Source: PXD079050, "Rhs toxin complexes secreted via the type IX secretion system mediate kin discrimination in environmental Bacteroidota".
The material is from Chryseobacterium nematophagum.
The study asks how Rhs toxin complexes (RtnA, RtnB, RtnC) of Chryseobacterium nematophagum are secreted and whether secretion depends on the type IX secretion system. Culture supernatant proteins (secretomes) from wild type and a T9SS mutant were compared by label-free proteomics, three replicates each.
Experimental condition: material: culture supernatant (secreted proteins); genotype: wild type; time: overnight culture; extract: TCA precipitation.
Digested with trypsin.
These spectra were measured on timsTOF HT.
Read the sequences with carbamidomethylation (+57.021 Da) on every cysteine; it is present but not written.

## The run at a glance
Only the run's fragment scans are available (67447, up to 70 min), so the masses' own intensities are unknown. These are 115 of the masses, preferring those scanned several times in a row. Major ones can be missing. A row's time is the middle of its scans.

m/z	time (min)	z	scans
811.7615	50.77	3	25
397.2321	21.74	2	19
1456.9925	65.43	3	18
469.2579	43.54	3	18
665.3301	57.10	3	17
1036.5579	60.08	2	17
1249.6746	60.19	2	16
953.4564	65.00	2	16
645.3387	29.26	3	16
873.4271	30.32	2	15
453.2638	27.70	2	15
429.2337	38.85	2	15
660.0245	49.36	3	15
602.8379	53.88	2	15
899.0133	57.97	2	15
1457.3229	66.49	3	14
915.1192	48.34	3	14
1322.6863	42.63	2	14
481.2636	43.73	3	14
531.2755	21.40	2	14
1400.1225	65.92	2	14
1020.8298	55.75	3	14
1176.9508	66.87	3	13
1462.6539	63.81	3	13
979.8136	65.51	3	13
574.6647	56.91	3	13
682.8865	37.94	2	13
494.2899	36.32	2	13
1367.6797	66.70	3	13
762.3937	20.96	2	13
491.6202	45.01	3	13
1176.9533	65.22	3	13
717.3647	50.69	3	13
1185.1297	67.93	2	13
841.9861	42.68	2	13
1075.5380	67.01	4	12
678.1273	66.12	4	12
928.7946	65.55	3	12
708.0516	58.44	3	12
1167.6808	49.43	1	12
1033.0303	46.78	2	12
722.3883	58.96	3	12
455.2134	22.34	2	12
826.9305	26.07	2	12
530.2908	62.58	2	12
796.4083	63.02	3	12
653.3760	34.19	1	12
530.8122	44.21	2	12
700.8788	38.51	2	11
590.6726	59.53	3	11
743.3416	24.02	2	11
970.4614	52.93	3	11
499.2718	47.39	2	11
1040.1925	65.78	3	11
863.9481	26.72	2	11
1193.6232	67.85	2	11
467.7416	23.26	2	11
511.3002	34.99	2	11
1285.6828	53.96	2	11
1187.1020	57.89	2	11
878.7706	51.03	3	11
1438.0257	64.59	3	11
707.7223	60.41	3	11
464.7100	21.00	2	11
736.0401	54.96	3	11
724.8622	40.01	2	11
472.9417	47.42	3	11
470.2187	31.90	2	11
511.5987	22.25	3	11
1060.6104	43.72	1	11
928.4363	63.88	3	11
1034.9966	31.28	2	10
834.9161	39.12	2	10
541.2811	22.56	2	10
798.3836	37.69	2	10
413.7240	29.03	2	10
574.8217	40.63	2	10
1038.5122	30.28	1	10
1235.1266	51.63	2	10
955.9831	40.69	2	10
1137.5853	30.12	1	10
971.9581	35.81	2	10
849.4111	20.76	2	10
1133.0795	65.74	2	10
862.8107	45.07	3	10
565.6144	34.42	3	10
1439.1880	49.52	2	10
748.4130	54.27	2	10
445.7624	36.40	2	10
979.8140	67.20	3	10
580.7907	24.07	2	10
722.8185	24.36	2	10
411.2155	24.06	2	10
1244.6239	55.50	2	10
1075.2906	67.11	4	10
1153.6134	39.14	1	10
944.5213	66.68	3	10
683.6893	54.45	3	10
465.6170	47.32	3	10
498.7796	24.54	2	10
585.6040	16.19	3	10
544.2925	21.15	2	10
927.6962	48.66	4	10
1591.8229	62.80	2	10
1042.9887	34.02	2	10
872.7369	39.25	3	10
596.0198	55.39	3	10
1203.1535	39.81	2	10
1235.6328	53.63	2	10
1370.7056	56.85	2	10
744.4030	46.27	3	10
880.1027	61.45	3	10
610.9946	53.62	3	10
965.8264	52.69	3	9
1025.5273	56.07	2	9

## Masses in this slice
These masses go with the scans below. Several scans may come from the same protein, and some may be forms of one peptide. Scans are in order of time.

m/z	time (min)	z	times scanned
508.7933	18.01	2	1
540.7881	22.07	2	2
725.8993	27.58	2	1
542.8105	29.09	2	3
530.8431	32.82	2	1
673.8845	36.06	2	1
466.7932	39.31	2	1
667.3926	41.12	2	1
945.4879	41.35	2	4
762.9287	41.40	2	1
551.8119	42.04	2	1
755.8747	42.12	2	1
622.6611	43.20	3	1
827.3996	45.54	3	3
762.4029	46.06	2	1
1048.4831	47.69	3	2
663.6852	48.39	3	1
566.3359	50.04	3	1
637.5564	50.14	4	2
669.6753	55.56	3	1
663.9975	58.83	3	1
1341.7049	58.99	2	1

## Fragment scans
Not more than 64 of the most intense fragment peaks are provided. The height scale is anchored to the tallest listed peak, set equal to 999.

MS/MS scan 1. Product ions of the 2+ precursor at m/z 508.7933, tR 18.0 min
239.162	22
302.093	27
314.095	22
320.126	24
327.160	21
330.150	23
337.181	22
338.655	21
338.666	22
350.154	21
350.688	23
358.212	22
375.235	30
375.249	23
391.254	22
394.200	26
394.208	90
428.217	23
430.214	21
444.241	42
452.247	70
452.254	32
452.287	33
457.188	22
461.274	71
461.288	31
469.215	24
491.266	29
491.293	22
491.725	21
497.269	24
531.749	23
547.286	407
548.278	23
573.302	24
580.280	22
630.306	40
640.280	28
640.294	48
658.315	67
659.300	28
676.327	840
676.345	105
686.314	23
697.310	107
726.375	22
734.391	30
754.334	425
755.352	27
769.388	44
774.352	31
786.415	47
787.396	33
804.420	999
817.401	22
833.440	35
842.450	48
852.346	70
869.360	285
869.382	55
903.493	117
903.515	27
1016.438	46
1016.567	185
Candidate peptides: {"LVKEGDTVR": "confident"}
Identified fragments:
- 375.235: y3
- 547.286: y5
- 676.327: y6
- 338.666: y6++
- 804.420: y7
- 903.493: y8
- 452.247: y8++
- 842.450: b8
- 358.212: y3-NH3
- 658.315: y6-H2O
- 659.300: y6-NH3
- 330.150: y6-NH3++
- 786.415: y7-H2O
- 787.396: y7-NH3
- 394.200: y7-NH3++
- 452.287: b4-H2O
- 726.375: b7-NH3
- 1016.567: parent

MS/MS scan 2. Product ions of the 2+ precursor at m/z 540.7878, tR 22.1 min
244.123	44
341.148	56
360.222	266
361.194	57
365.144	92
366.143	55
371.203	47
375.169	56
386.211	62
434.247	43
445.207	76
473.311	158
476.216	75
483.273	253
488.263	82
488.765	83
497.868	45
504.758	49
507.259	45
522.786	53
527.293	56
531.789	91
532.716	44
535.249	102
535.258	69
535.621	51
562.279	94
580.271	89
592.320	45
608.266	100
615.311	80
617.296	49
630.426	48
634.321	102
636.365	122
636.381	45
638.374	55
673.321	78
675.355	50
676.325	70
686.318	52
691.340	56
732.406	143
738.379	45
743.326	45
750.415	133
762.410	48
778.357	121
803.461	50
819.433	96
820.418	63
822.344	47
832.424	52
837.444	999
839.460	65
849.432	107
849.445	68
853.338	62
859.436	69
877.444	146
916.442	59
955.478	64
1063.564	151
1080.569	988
Candidate peptides: {"DKSNYIGVGK": "confident"}
Identified fragments:
- 360.222: y4
- 473.311: y5
- 636.365: y6
- 750.415: y7
- 837.444: y8
- 483.273: y9++
- 445.207: b4
- 608.266: b5
- 877.444: b8
- 819.433: y8-H2O
- 820.418: y8-NH3
- 859.436: b8-H2O
- 916.442: b9-H2O
- 580.271: a5
- 849.445: a8
- 531.789: parent-H2O++
- 1080.569: parent
- 365.144: int SNY

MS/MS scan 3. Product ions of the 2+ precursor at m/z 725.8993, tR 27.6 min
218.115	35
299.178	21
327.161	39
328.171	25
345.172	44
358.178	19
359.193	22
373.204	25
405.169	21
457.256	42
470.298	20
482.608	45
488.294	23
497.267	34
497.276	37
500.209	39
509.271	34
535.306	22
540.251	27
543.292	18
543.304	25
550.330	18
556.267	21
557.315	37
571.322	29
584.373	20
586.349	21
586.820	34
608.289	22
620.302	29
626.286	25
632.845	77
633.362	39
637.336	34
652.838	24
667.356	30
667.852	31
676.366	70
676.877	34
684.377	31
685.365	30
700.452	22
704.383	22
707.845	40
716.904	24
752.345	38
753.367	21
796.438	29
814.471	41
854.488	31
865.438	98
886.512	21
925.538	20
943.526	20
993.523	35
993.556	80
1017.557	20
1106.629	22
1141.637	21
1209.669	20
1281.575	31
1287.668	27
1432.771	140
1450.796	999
Candidate peptides: {"VSGTLKLDQAQYK": "confident"}
Identified fragments:
- 509.271: y4
- 637.336: y5
- 752.345: y6
- 865.438: y7
- 993.523: y8
- 497.276: y8++
- 1106.629: y9
- 632.845: y11++
- 676.366: y12++
- 345.172: b4
- 586.349: b6
- 814.471: b8
- 1141.637: b11
- 571.322: b11++
- 652.838: b12++
- 620.302: y5-NH3
- 667.356: y12-H2O++
- 667.852: y12-NH3++
- 327.161: b4-H2O
- 1287.668: b12-NH3
- 716.904: parent-H2O++
- 1450.796: parent
- 359.193: int SGTL
- 470.298: int LKLD

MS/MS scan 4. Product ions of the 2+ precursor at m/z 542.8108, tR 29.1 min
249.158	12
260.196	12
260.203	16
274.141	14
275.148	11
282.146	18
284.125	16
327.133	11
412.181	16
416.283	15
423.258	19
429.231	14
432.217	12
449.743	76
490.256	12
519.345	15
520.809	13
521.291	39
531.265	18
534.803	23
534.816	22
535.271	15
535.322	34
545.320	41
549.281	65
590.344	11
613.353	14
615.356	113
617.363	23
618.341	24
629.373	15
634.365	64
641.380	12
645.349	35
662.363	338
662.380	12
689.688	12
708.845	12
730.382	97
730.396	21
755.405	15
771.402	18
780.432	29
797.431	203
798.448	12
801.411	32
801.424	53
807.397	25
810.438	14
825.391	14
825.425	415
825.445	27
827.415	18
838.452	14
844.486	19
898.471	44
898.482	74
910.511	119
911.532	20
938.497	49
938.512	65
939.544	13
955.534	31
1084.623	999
Candidate peptides: {"RQYTLYLK": "possible"}
Identified fragments:
- 260.196: y2
- 423.258: y3
- 549.281: b4
- 662.363: b5
- 825.425: b6
- 938.512: b7
- 910.511: y7-H2O
- 531.265: b4-H2O
- 634.365: a5
- 797.431: a6
- 1084.623: parent

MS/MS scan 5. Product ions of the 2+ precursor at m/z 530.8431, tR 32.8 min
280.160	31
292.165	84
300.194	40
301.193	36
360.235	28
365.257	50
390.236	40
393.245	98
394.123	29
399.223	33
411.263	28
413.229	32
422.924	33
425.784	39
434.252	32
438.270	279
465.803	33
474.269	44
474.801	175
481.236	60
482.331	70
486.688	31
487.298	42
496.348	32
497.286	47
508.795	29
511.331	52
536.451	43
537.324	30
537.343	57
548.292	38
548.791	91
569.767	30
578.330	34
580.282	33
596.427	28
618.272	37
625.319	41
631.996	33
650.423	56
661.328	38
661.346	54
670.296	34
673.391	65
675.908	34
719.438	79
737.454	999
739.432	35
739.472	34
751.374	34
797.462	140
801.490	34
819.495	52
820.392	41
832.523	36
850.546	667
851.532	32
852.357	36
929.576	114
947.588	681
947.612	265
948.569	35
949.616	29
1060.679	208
Candidate peptides: {"IPISIVYKK": "confident"}
Identified fragments:
- 438.270: y3
- 537.343: y4
- 650.423: y5
- 737.454: y6
- 850.546: y7
- 947.588: y8
- 411.263: b4
- 719.438: y6-H2O
- 832.523: y7-H2O
- 929.576: y8-H2O
- 393.245: b4-H2O
- 1060.679: parent
- 292.165: int YK
- 300.194: int SIV
- 673.391: int PISIVY

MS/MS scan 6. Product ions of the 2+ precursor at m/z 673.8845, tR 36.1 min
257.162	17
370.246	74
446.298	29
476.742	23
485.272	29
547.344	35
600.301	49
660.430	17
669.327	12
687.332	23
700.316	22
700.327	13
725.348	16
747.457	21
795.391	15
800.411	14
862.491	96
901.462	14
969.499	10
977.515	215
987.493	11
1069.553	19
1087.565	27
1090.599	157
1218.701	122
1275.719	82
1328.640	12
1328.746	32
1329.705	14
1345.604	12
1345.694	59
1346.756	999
Candidate peptides: {"AGKIDDSITSVLK": "confident"}
Identified fragments:
- 446.298: y4
- 547.344: y5
- 660.430: y6
- 747.457: y7
- 862.491: y8
- 977.515: y9
- 1090.599: y10
- 1218.701: y11
- 1275.719: y12
- 257.162: b3
- 370.246: b4
- 485.272: b5
- 600.301: b6
- 687.332: b7
- 800.411: b8
- 901.462: b9
- 1087.565: b11
- 669.327: b7-H2O
- 1069.553: b11-H2O
- 1346.756: parent

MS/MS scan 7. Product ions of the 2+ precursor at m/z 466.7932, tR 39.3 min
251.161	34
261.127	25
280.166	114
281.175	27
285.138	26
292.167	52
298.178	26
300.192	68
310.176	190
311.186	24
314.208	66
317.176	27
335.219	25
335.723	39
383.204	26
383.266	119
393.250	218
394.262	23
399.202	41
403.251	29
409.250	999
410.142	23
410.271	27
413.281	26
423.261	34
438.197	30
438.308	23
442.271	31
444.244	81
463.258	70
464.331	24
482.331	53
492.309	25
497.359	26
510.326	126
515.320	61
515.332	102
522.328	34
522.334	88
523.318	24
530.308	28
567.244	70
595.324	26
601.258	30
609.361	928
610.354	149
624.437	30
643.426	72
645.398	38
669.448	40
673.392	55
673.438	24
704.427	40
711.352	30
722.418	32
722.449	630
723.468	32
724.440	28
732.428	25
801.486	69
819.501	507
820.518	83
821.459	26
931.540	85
Relative to scan 5, the neutral mass is about 128.10 Da lighter. Shifted by that mass: scan 5's y3 to 310.176 (y2 here), y4 to 409.250 (y3 here), y5 to 522.328 (y4 here), y6 to 609.361 (y5 here), y7 to 722.449 (y6 here).
Candidate peptides: {"IPISIVYK": "confident"}
Identified fragments:
- 310.176: y2
- 409.250: y3
- 522.328: y4
- 609.361: y5
- 722.449: y6
- 819.501: y7
- 292.167: y2-H2O
- 704.427: y6-H2O
- 801.486: y7-H2O
- 393.250: b4-H2O
- 280.166: int PIS-H2O
- 298.178: int PIS
- 300.192: int SIV
- 314.208: int ISI
- 463.258: int SIVY
- 673.392: int PISIVY

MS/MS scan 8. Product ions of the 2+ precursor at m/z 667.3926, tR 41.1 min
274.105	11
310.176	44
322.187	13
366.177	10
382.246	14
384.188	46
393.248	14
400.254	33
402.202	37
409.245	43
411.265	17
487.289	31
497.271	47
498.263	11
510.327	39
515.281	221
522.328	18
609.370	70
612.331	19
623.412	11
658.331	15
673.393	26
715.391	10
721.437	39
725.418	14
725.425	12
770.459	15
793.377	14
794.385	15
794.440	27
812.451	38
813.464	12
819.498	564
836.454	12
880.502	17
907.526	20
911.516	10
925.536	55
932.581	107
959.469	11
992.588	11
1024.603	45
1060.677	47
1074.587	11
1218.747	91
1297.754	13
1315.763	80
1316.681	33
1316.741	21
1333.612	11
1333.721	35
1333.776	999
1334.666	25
Relative to scan 7, this peptide measures about 401.20 Da heavier. Shared peaks include that scan's y2, y3, y4 and y7.
Candidate peptides: {"DGTKIPISIVYK": "confident"}
Identified fragments:
- 310.176: y2
- 409.245: y3
- 522.328: y4
- 819.498: y7
- 932.581: y8
- 1060.677: y9
- 1218.747: y11
- 274.105: b3
- 402.202: b4
- 515.281: b5
- 612.331: b6
- 725.418: b7
- 812.451: b8
- 925.536: b9
- 1024.603: b10
- 384.188: b4-H2O
- 497.271: b5-H2O
- 794.440: b8-H2O
- 907.526: b9-H2O
- 487.289: a5
- 1333.776: parent
- 400.254: int GTKI
- 510.327: int PISIV
- 673.393: int PISIVY

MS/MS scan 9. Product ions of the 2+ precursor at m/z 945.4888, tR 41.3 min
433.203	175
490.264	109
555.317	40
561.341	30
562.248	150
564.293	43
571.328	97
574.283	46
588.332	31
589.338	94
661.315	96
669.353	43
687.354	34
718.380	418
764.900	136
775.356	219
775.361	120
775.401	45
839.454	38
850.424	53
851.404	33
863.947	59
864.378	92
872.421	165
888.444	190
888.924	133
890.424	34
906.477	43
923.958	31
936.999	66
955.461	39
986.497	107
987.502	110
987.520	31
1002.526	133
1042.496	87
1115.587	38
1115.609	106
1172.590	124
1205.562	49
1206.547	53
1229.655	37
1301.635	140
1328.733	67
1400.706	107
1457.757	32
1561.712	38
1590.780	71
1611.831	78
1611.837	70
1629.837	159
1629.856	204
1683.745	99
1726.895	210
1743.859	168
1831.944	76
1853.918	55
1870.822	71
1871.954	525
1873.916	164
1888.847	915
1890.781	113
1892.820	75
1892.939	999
Candidate peptides: none found

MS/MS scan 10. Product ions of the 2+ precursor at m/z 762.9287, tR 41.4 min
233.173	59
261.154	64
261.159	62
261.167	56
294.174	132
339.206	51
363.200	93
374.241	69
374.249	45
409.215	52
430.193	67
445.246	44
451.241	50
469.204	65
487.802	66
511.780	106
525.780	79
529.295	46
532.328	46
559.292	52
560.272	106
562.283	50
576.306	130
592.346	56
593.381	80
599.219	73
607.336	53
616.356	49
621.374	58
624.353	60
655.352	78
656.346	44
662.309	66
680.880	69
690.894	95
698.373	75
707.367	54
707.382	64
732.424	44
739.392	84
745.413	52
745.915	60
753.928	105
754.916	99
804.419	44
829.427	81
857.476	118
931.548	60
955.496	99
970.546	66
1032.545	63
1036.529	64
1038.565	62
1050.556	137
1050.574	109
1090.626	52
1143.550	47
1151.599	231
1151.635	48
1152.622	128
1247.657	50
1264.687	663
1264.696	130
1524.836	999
Candidate peptides: {"FLITTNKDALNFK": "probable"}
Identified fragments:
- 592.346: y5
- 707.367: y6
- 1050.556: y9
- 525.780: y9++
- 1151.599: y10
- 576.306: y10++
- 1264.687: y11
- 261.159: b2
- 374.241: b3
- 1032.545: y9-H2O
- 1247.657: y11-NH3
- 607.336: b11-H2O++
- 753.928: parent-H2O++
- 1524.836: parent

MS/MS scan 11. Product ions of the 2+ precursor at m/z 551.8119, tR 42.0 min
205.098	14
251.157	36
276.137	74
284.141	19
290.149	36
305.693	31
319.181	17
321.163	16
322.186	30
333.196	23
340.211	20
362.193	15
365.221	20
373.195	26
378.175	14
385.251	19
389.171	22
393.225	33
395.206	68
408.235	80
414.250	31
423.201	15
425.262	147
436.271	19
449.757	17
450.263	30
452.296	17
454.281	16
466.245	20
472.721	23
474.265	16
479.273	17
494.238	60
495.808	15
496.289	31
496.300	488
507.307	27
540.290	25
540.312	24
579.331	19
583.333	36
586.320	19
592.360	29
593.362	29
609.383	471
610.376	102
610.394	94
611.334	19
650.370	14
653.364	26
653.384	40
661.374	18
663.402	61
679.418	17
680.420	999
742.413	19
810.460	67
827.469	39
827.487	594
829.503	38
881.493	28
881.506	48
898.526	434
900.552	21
Candidate peptides: {"GFAFAIAHIR": "confident"}
Identified fragments:
- 425.262: y3
- 496.300: y4
- 609.383: y5
- 680.420: y6
- 827.487: y7
- 414.250: y7++
- 898.526: y8
- 205.098: b2
- 276.137: b3
- 423.201: b4
- 494.238: b5
- 408.235: y3-NH3
- 479.273: y4-NH3
- 592.360: y5-NH3
- 663.402: y6-NH3
- 810.460: y7-NH3
- 881.493: y8-NH3
- 395.206: a4
- 466.245: a5
- 290.149: int AFA
- 322.186: int IAH
- 393.225: int AIAH

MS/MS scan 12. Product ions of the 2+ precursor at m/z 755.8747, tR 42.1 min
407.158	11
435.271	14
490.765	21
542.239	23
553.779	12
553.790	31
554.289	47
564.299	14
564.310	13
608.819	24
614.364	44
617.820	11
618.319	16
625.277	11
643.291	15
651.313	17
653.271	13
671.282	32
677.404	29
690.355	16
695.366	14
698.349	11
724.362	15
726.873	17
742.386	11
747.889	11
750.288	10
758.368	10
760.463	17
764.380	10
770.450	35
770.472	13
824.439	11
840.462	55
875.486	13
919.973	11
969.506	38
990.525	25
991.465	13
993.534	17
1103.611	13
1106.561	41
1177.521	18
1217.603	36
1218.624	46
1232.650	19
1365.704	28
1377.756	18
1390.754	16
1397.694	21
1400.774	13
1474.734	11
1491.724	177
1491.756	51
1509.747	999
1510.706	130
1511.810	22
Candidate peptides: {"EFQHEYIEFLR": "probable"}
Identified fragments:
- 435.271: y3
- 564.310: y4
- 677.404: y5
- 840.462: y6
- 969.506: y7
- 1106.561: y8
- 553.790: y8++
- 617.820: y9++
- 542.239: b4
- 671.282: b5
- 1217.603: y9-NH3
- 608.819: y9-H2O++
- 653.271: b5-H2O
- 618.319: y9++ M+1

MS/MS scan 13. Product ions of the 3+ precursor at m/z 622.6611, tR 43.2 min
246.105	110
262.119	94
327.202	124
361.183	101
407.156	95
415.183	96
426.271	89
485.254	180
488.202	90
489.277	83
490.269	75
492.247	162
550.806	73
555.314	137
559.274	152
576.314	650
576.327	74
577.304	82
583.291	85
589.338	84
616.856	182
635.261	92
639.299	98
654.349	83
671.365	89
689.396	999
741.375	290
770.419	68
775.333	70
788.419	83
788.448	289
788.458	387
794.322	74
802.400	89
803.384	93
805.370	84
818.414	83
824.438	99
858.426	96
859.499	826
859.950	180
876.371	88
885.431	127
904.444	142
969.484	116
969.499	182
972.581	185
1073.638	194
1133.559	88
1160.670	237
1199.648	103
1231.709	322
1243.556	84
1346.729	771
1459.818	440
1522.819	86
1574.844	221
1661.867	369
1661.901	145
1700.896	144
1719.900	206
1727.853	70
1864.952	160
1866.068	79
Candidate peptides: {"FGSDLDASTLAVISKGER": "confident"}
Identified fragments:
- 361.183: y3
- 489.277: y4
- 576.314: y5
- 689.396: y6
- 788.458: y7
- 859.499: y8
- 972.581: y9
- 1073.638: y10
- 1160.670: y11
- 1231.709: y12
- 1346.729: y13
- 1459.818: y14
- 1574.844: y15
- 1661.867: y16
- 859.950: y17++
- 407.156: b4
- 635.261: b6
- 559.274: y5-NH3
- 1700.896: y17-H2O
- 775.333: b8-H2O
- 876.371: b9-H2O
- 415.183: int DLDA

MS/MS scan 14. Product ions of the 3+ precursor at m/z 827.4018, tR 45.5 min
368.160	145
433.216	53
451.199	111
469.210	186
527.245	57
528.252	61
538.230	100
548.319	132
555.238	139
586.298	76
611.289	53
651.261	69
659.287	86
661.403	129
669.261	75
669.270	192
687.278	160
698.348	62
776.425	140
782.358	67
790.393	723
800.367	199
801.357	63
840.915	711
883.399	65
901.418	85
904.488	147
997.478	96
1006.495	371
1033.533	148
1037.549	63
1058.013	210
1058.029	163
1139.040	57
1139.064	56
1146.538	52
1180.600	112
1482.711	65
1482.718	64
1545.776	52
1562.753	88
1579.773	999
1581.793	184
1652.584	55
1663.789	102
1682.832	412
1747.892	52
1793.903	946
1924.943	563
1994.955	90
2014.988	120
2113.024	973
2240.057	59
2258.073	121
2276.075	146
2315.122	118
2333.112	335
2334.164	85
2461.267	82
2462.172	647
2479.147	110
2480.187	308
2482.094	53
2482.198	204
Candidate peptides: {"FGYTSMITPSSQFEQDLSTGKR": "confident"}
Identified fragments:
- 548.319: y5
- 661.403: y6
- 776.425: y7
- 904.488: y8
- 1033.533: y9
- 1180.600: y10
- 698.348: y12++
- 1482.718: y13
- 1579.773: y14
- 790.393: y14++
- 840.915: y15++
- 1793.903: y16
- 1924.943: y17
- 1006.495: y18++
- 2113.024: y19
- 2276.075: y20
- 2333.112: y21
- 368.160: b3
- 469.210: b4
- 687.278: b6
- 800.367: b7
- 901.418: b8
- 1562.753: y14-NH3
- 1663.789: y15-NH3
- 1994.955: y18-NH3
- 997.478: y18-H2O++
- 2258.073: y20-H2O
- 2315.122: y21-H2O
- 451.199: b4-H2O
- 538.230: b5-H2O
- 669.270: b6-H2O
- 782.358: b7-H2O
- 883.399: b8-H2O
- 659.287: a6
- 2480.187: parent

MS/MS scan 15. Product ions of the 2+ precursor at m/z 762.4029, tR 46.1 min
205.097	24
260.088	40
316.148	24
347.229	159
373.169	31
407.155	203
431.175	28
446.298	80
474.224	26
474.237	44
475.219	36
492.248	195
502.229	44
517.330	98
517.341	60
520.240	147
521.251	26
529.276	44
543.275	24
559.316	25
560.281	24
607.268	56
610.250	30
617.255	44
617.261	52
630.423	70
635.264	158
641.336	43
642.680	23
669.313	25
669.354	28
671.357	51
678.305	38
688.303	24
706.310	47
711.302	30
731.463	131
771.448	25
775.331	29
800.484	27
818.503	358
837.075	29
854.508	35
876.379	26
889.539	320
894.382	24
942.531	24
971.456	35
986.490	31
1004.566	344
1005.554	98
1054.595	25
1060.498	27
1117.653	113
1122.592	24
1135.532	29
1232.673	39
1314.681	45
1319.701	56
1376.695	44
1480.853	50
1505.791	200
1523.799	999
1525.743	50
Relative to scan 13, the neutral mass is about 342.17 Da lighter. Shared peaks include that scan's b4 and b6. Moved by the same mass: that scan's y6 to 347.229 (y3 here), y7 to 446.298 (y4 here), y8 to 517.330 (y5 here), y9 to 630.423 (y6 here), y10 to 731.463 (y7 here).
Candidate peptides: {"FGSDLDASTLAVISK": "confident"}
Identified fragments:
- 347.229: y3
- 446.298: y4
- 517.330: y5
- 630.423: y6
- 731.463: y7
- 818.503: y8
- 889.539: y9
- 1004.566: y10
- 1117.653: y11
- 559.316: y11++
- 1232.673: y12
- 1319.701: y13
- 205.097: b2
- 407.155: b4
- 520.240: b5
- 635.264: b6
- 706.310: b7
- 894.382: b9
- 800.484: y8-H2O
- 502.229: b5-H2O
- 617.255: b6-H2O
- 688.303: b7-H2O
- 775.331: b8-H2O
- 876.379: b9-H2O
- 1060.498: b11-H2O
- 492.248: a5
- 607.268: a6
- 678.305: a7
- 1523.799: parent
- 260.088: int GSD
- 316.148: int SDL
- 373.169: int GSDL
- 431.175: int SDLD

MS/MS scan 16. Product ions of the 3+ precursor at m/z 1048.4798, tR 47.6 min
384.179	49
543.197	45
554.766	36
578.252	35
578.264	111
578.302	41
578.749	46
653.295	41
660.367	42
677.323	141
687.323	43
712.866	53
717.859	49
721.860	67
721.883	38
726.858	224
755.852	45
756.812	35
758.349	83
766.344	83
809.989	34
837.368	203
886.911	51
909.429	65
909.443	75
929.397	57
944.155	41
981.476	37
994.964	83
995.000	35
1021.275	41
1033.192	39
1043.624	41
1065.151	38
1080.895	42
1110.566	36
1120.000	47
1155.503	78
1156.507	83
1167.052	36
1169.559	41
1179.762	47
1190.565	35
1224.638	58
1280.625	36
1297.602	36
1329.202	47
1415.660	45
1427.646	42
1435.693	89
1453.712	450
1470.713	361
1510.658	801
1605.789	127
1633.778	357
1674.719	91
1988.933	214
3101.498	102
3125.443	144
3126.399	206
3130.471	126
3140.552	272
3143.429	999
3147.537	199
Candidate peptides: {"EFLKFDEPTYTVYPSGNPEYNTDNFR": "probable"}
Identified fragments:
- 766.344: y6
- 929.397: y7
- 1155.503: y9
- 578.252: y9++
- 1510.658: y13
- 837.368: y14++
- 886.911: y15++
- 909.429: b7
- 1470.713: b12
- 1633.778: b13
- 1988.933: b17
- 994.964: b17++
- 677.323: b11-H2O++
- 1453.712: b12-NH3
- 726.858: b12-H2O++
- 1605.789: a13
- 3143.429: parent
- 578.749: y9++ M+1
- 1156.507: y9 M+1

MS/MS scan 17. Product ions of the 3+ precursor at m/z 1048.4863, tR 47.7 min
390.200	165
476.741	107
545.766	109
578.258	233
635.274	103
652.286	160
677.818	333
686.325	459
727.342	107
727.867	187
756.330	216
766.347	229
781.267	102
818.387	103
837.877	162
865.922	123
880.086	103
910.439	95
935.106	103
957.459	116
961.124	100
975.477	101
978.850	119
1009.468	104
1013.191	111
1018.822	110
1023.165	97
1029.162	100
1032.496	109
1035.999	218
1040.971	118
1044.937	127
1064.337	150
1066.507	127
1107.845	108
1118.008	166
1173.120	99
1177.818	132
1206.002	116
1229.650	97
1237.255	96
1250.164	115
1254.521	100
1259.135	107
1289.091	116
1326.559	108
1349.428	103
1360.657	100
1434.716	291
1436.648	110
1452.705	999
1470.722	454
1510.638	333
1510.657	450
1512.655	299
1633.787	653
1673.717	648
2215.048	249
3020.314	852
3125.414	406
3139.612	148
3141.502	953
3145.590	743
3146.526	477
The same precursor as scan 16 and at about the same time. The peaks in common include that scan's b12, b13, y6, y9++ and y13.
Candidate peptides: {"EFLKFDEPTYTVYPSGNPEYNTDNFR": "probable"}
Identified fragments:
- 766.347: y6
- 578.258: y9++
- 635.274: y10++
- 1326.559: y11
- 1510.657: y13
- 1673.717: y14
- 1118.008: y19++
- 390.200: b3
- 686.325: b11++
- 1470.722: b12
- 1633.787: b13
- 865.922: b14++
- 2215.048: b19
- 545.766: b9-NH3++
- 677.818: b11-NH3++
- 1452.705: b12-H2O
- 727.342: b12-NH3++

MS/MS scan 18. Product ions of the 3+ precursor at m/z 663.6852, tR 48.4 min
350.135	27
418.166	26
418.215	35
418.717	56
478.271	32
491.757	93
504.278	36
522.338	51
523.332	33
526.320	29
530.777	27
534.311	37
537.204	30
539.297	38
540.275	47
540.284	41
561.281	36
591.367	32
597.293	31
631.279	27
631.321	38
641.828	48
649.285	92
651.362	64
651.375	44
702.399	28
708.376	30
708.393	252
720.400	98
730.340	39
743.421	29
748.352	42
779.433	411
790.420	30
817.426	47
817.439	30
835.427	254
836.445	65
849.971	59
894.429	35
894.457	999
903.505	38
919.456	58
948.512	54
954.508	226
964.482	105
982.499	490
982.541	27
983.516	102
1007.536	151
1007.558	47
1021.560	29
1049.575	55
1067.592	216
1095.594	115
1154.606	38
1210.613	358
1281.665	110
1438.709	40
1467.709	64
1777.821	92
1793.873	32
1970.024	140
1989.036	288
Candidate peptides: {"KKNTFTDFIDAGEYLVK": "confident"}
Identified fragments:
- 522.338: y4
- 651.375: y5
- 708.393: y6
- 779.433: y7
- 894.457: y8
- 1007.536: y9
- 504.278: y9++
- 1154.606: y10
- 540.275: y14+++
- 720.400: b6
- 835.427: b7
- 418.215: b7++
- 982.499: b8
- 491.757: b8++
- 1095.594: b9
- 1210.613: b10
- 1281.665: b11
- 1467.709: b13
- 702.399: b6-H2O
- 817.426: b7-H2O
- 964.482: b8-H2O
- 539.297: b9-H2O++
- 597.293: b10-NH3++
- 954.508: a8
- 1067.592: a9
- 1989.036: parent
- 350.135: int GEY

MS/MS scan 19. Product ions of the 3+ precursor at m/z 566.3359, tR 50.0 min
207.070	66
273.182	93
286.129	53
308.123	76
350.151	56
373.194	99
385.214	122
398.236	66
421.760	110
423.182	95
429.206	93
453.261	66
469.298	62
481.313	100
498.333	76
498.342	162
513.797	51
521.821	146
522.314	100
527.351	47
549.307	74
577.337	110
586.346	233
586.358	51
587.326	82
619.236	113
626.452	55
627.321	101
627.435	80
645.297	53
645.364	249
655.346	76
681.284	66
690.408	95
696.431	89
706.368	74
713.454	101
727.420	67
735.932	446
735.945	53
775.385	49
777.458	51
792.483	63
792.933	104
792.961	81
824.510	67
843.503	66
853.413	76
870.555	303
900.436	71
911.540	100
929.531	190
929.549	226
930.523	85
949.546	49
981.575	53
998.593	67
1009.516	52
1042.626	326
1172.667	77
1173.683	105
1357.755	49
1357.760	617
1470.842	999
Candidate peptides: {"IILWELSESKPILR": "confident"}
Identified fragments:
- 498.342: y4
- 421.760: y7++
- 929.549: y8
- 1042.626: y9
- 521.821: y9++
- 586.346: y10++
- 1357.755: y11
- 1470.842: y12
- 735.932: y12++
- 481.313: y4-NH3
- 824.510: y7-H2O
- 911.540: y8-H2O
- 577.337: y10-H2O++
- 727.420: y12-NH3++

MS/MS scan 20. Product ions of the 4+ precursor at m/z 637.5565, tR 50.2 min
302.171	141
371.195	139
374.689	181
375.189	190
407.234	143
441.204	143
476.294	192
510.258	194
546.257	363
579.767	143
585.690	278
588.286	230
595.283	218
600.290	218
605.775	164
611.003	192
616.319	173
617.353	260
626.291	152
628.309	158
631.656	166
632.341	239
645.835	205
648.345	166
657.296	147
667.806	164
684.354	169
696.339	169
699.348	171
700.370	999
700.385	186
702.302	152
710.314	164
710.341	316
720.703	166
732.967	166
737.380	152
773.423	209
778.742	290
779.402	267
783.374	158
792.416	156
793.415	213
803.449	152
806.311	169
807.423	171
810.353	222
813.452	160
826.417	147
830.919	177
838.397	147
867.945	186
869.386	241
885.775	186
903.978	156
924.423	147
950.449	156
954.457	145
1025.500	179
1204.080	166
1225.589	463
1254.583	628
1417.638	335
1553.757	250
Candidate peptides: {"DIHGDKVNDPYYWMIDYFKK": "probable"}
Identified fragments:
- 700.370: y5
- 813.452: y6
- 407.234: y6++
- 1553.757: y11
- 546.257: b10++
- 1254.583: b11
- 1417.638: b12
- 924.423: b15++
- 374.689: b7-NH3++

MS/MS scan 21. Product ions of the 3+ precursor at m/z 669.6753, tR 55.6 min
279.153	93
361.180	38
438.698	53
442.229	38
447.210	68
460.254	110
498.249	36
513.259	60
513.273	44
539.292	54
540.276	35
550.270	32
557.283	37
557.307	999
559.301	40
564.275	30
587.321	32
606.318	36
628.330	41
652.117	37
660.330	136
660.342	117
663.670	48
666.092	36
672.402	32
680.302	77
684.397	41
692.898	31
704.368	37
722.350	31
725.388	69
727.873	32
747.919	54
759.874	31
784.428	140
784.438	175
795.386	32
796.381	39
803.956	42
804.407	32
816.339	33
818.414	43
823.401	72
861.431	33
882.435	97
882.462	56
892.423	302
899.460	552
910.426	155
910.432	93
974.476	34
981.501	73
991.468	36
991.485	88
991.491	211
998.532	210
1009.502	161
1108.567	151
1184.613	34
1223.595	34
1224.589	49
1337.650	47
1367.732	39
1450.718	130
Candidate peptides: not identified

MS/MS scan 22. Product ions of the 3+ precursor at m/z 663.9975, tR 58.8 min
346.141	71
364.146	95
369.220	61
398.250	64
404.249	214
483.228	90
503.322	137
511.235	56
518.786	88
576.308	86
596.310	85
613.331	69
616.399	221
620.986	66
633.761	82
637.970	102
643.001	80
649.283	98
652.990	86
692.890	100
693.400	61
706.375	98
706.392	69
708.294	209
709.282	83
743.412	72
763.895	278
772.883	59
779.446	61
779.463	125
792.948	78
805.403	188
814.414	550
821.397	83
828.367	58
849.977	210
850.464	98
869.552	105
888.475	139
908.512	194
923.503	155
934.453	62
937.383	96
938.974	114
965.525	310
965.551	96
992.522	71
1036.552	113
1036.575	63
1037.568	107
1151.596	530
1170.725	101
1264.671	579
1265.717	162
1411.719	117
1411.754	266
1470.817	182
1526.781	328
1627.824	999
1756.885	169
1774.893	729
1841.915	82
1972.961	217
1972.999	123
Candidate peptides: {"NTFTDFIDAGEYLVKEK": "confident"}
Identified fragments:
- 404.249: y3
- 503.322: y4
- 616.399: y5
- 779.463: y6
- 908.512: y7
- 965.525: y8
- 1036.575: y9
- 518.786: y9++
- 1151.596: y10
- 576.308: y10++
- 1264.671: y11
- 1411.754: y12
- 706.375: y12++
- 1526.781: y13
- 763.895: y13++
- 1627.824: y14
- 814.414: y14++
- 1774.893: y15
- 805.403: y14-H2O++
- 1756.885: y15-H2O
- 346.141: b3-NH3
- 708.294: b6-H2O
- 709.282: b6-NH3
- 821.397: b7-H2O
- 937.383: b8-NH3

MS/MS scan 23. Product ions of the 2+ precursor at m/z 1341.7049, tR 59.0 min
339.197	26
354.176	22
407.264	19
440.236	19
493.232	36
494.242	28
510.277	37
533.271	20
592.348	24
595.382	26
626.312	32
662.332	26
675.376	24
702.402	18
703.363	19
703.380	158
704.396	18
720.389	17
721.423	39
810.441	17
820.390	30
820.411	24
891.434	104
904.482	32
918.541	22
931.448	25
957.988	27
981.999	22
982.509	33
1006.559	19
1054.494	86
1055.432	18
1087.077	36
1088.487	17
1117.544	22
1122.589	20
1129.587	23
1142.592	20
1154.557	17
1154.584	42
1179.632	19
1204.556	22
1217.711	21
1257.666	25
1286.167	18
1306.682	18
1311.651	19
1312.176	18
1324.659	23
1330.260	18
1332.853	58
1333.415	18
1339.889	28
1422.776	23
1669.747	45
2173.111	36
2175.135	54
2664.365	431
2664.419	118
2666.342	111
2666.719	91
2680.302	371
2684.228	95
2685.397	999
Candidate peptides: {"QPVNAPLPVDSQVAIVYAGTENLMR": "probable"}
Identified fragments:
- 662.332: y5
- 820.390: y7
- 891.434: y8
- 1054.494: y9
- 981.999: y18++
- 2173.111: y20
- 1087.077: y20++
- 1122.589: y21++
- 1179.632: y22++
- 493.232: b5-NH3
- 702.402: b7-H2O
- 703.380: b7-NH3
- 982.509: y18++ M+1

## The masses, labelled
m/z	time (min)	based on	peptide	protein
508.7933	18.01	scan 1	LVKEGDTVR	atpA
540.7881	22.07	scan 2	DKSNYIGVGK	Proline-specific endopeptidase (A0A3M7LB47)
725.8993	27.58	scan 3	VSGTLKLDQAQYK	atpA
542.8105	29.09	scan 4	RQYTLYLK (only a guess)	Proline-specific endopeptidase (A0A3M7LB47), if the peptide is right
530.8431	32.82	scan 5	IPISIVYKK	Proline-specific endopeptidase (A0A3M7LB47)
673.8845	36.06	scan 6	AGKIDDSITSVLK	atpA
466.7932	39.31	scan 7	IPISIVYK	Proline-specific endopeptidase (A0A3M7LB47)
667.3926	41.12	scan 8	DGTKIPISIVYK	Proline-specific endopeptidase (A0A3M7LB47)
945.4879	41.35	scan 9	not assigned	-
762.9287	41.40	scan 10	FLITTNKDALNFK	Proline-specific endopeptidase (A0A3M7LB47)
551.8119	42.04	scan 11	GFAFAIAHIR	Proline-specific endopeptidase (A0A3M7LB47)
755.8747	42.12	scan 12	EFQHEYIEFLR	atpA
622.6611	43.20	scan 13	FGSDLDASTLAVISKGER	atpA
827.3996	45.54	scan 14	FGYTSMITPSSQFEQDLSTGKR	Proline-specific endopeptidase (A0A3M7LB47)
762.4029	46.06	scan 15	FGSDLDASTLAVISK	atpA
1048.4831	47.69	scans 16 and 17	EFLKFDEPTYTVYPSGNPEYNTDNFR	Proline-specific endopeptidase (A0A3M7LB47)
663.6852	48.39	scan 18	KKNTFTDFIDAGEYLVK	Proline-specific endopeptidase (A0A3M7LB47)
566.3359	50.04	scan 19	IILWELSESKPILR	TetR/AcrR family transcriptional regulator (A0A3M7TF65)
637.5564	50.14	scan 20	DIHGDKVNDPYYWMIDYFKK	Proline-specific endopeptidase (A0A3M7LB47)
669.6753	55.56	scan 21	not assigned	-
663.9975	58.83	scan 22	NTFTDFIDAGEYLVKEK	Proline-specific endopeptidase (A0A3M7LB47)
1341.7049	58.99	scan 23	QPVNAPLPVDSQVAIVYAGTENLMR	atpA

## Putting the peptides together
- Scans 1, 3, 6, 12, 13, 15 and 23: 7 peptides of ATP synthase subunit alpha (atpA, A0A3M7L6V7). These scans cover residues 82-90, 403-415, 423-440, 447-471, 480-490 and 502-514 of its 525 residues.
- Scans 2, 5, 7, 8, 10, 11, 14, 16, 17, 18, 20 and 22: 11 peptides of Proline-specific endopeptidase (D1632_13865, A0A3M7LB47). These scans cover residues 37-56, 246-255, 307-319, 378-425, 453-465, 502-511 and 529-547 of its 708 residues. Scan 4 may belong here too.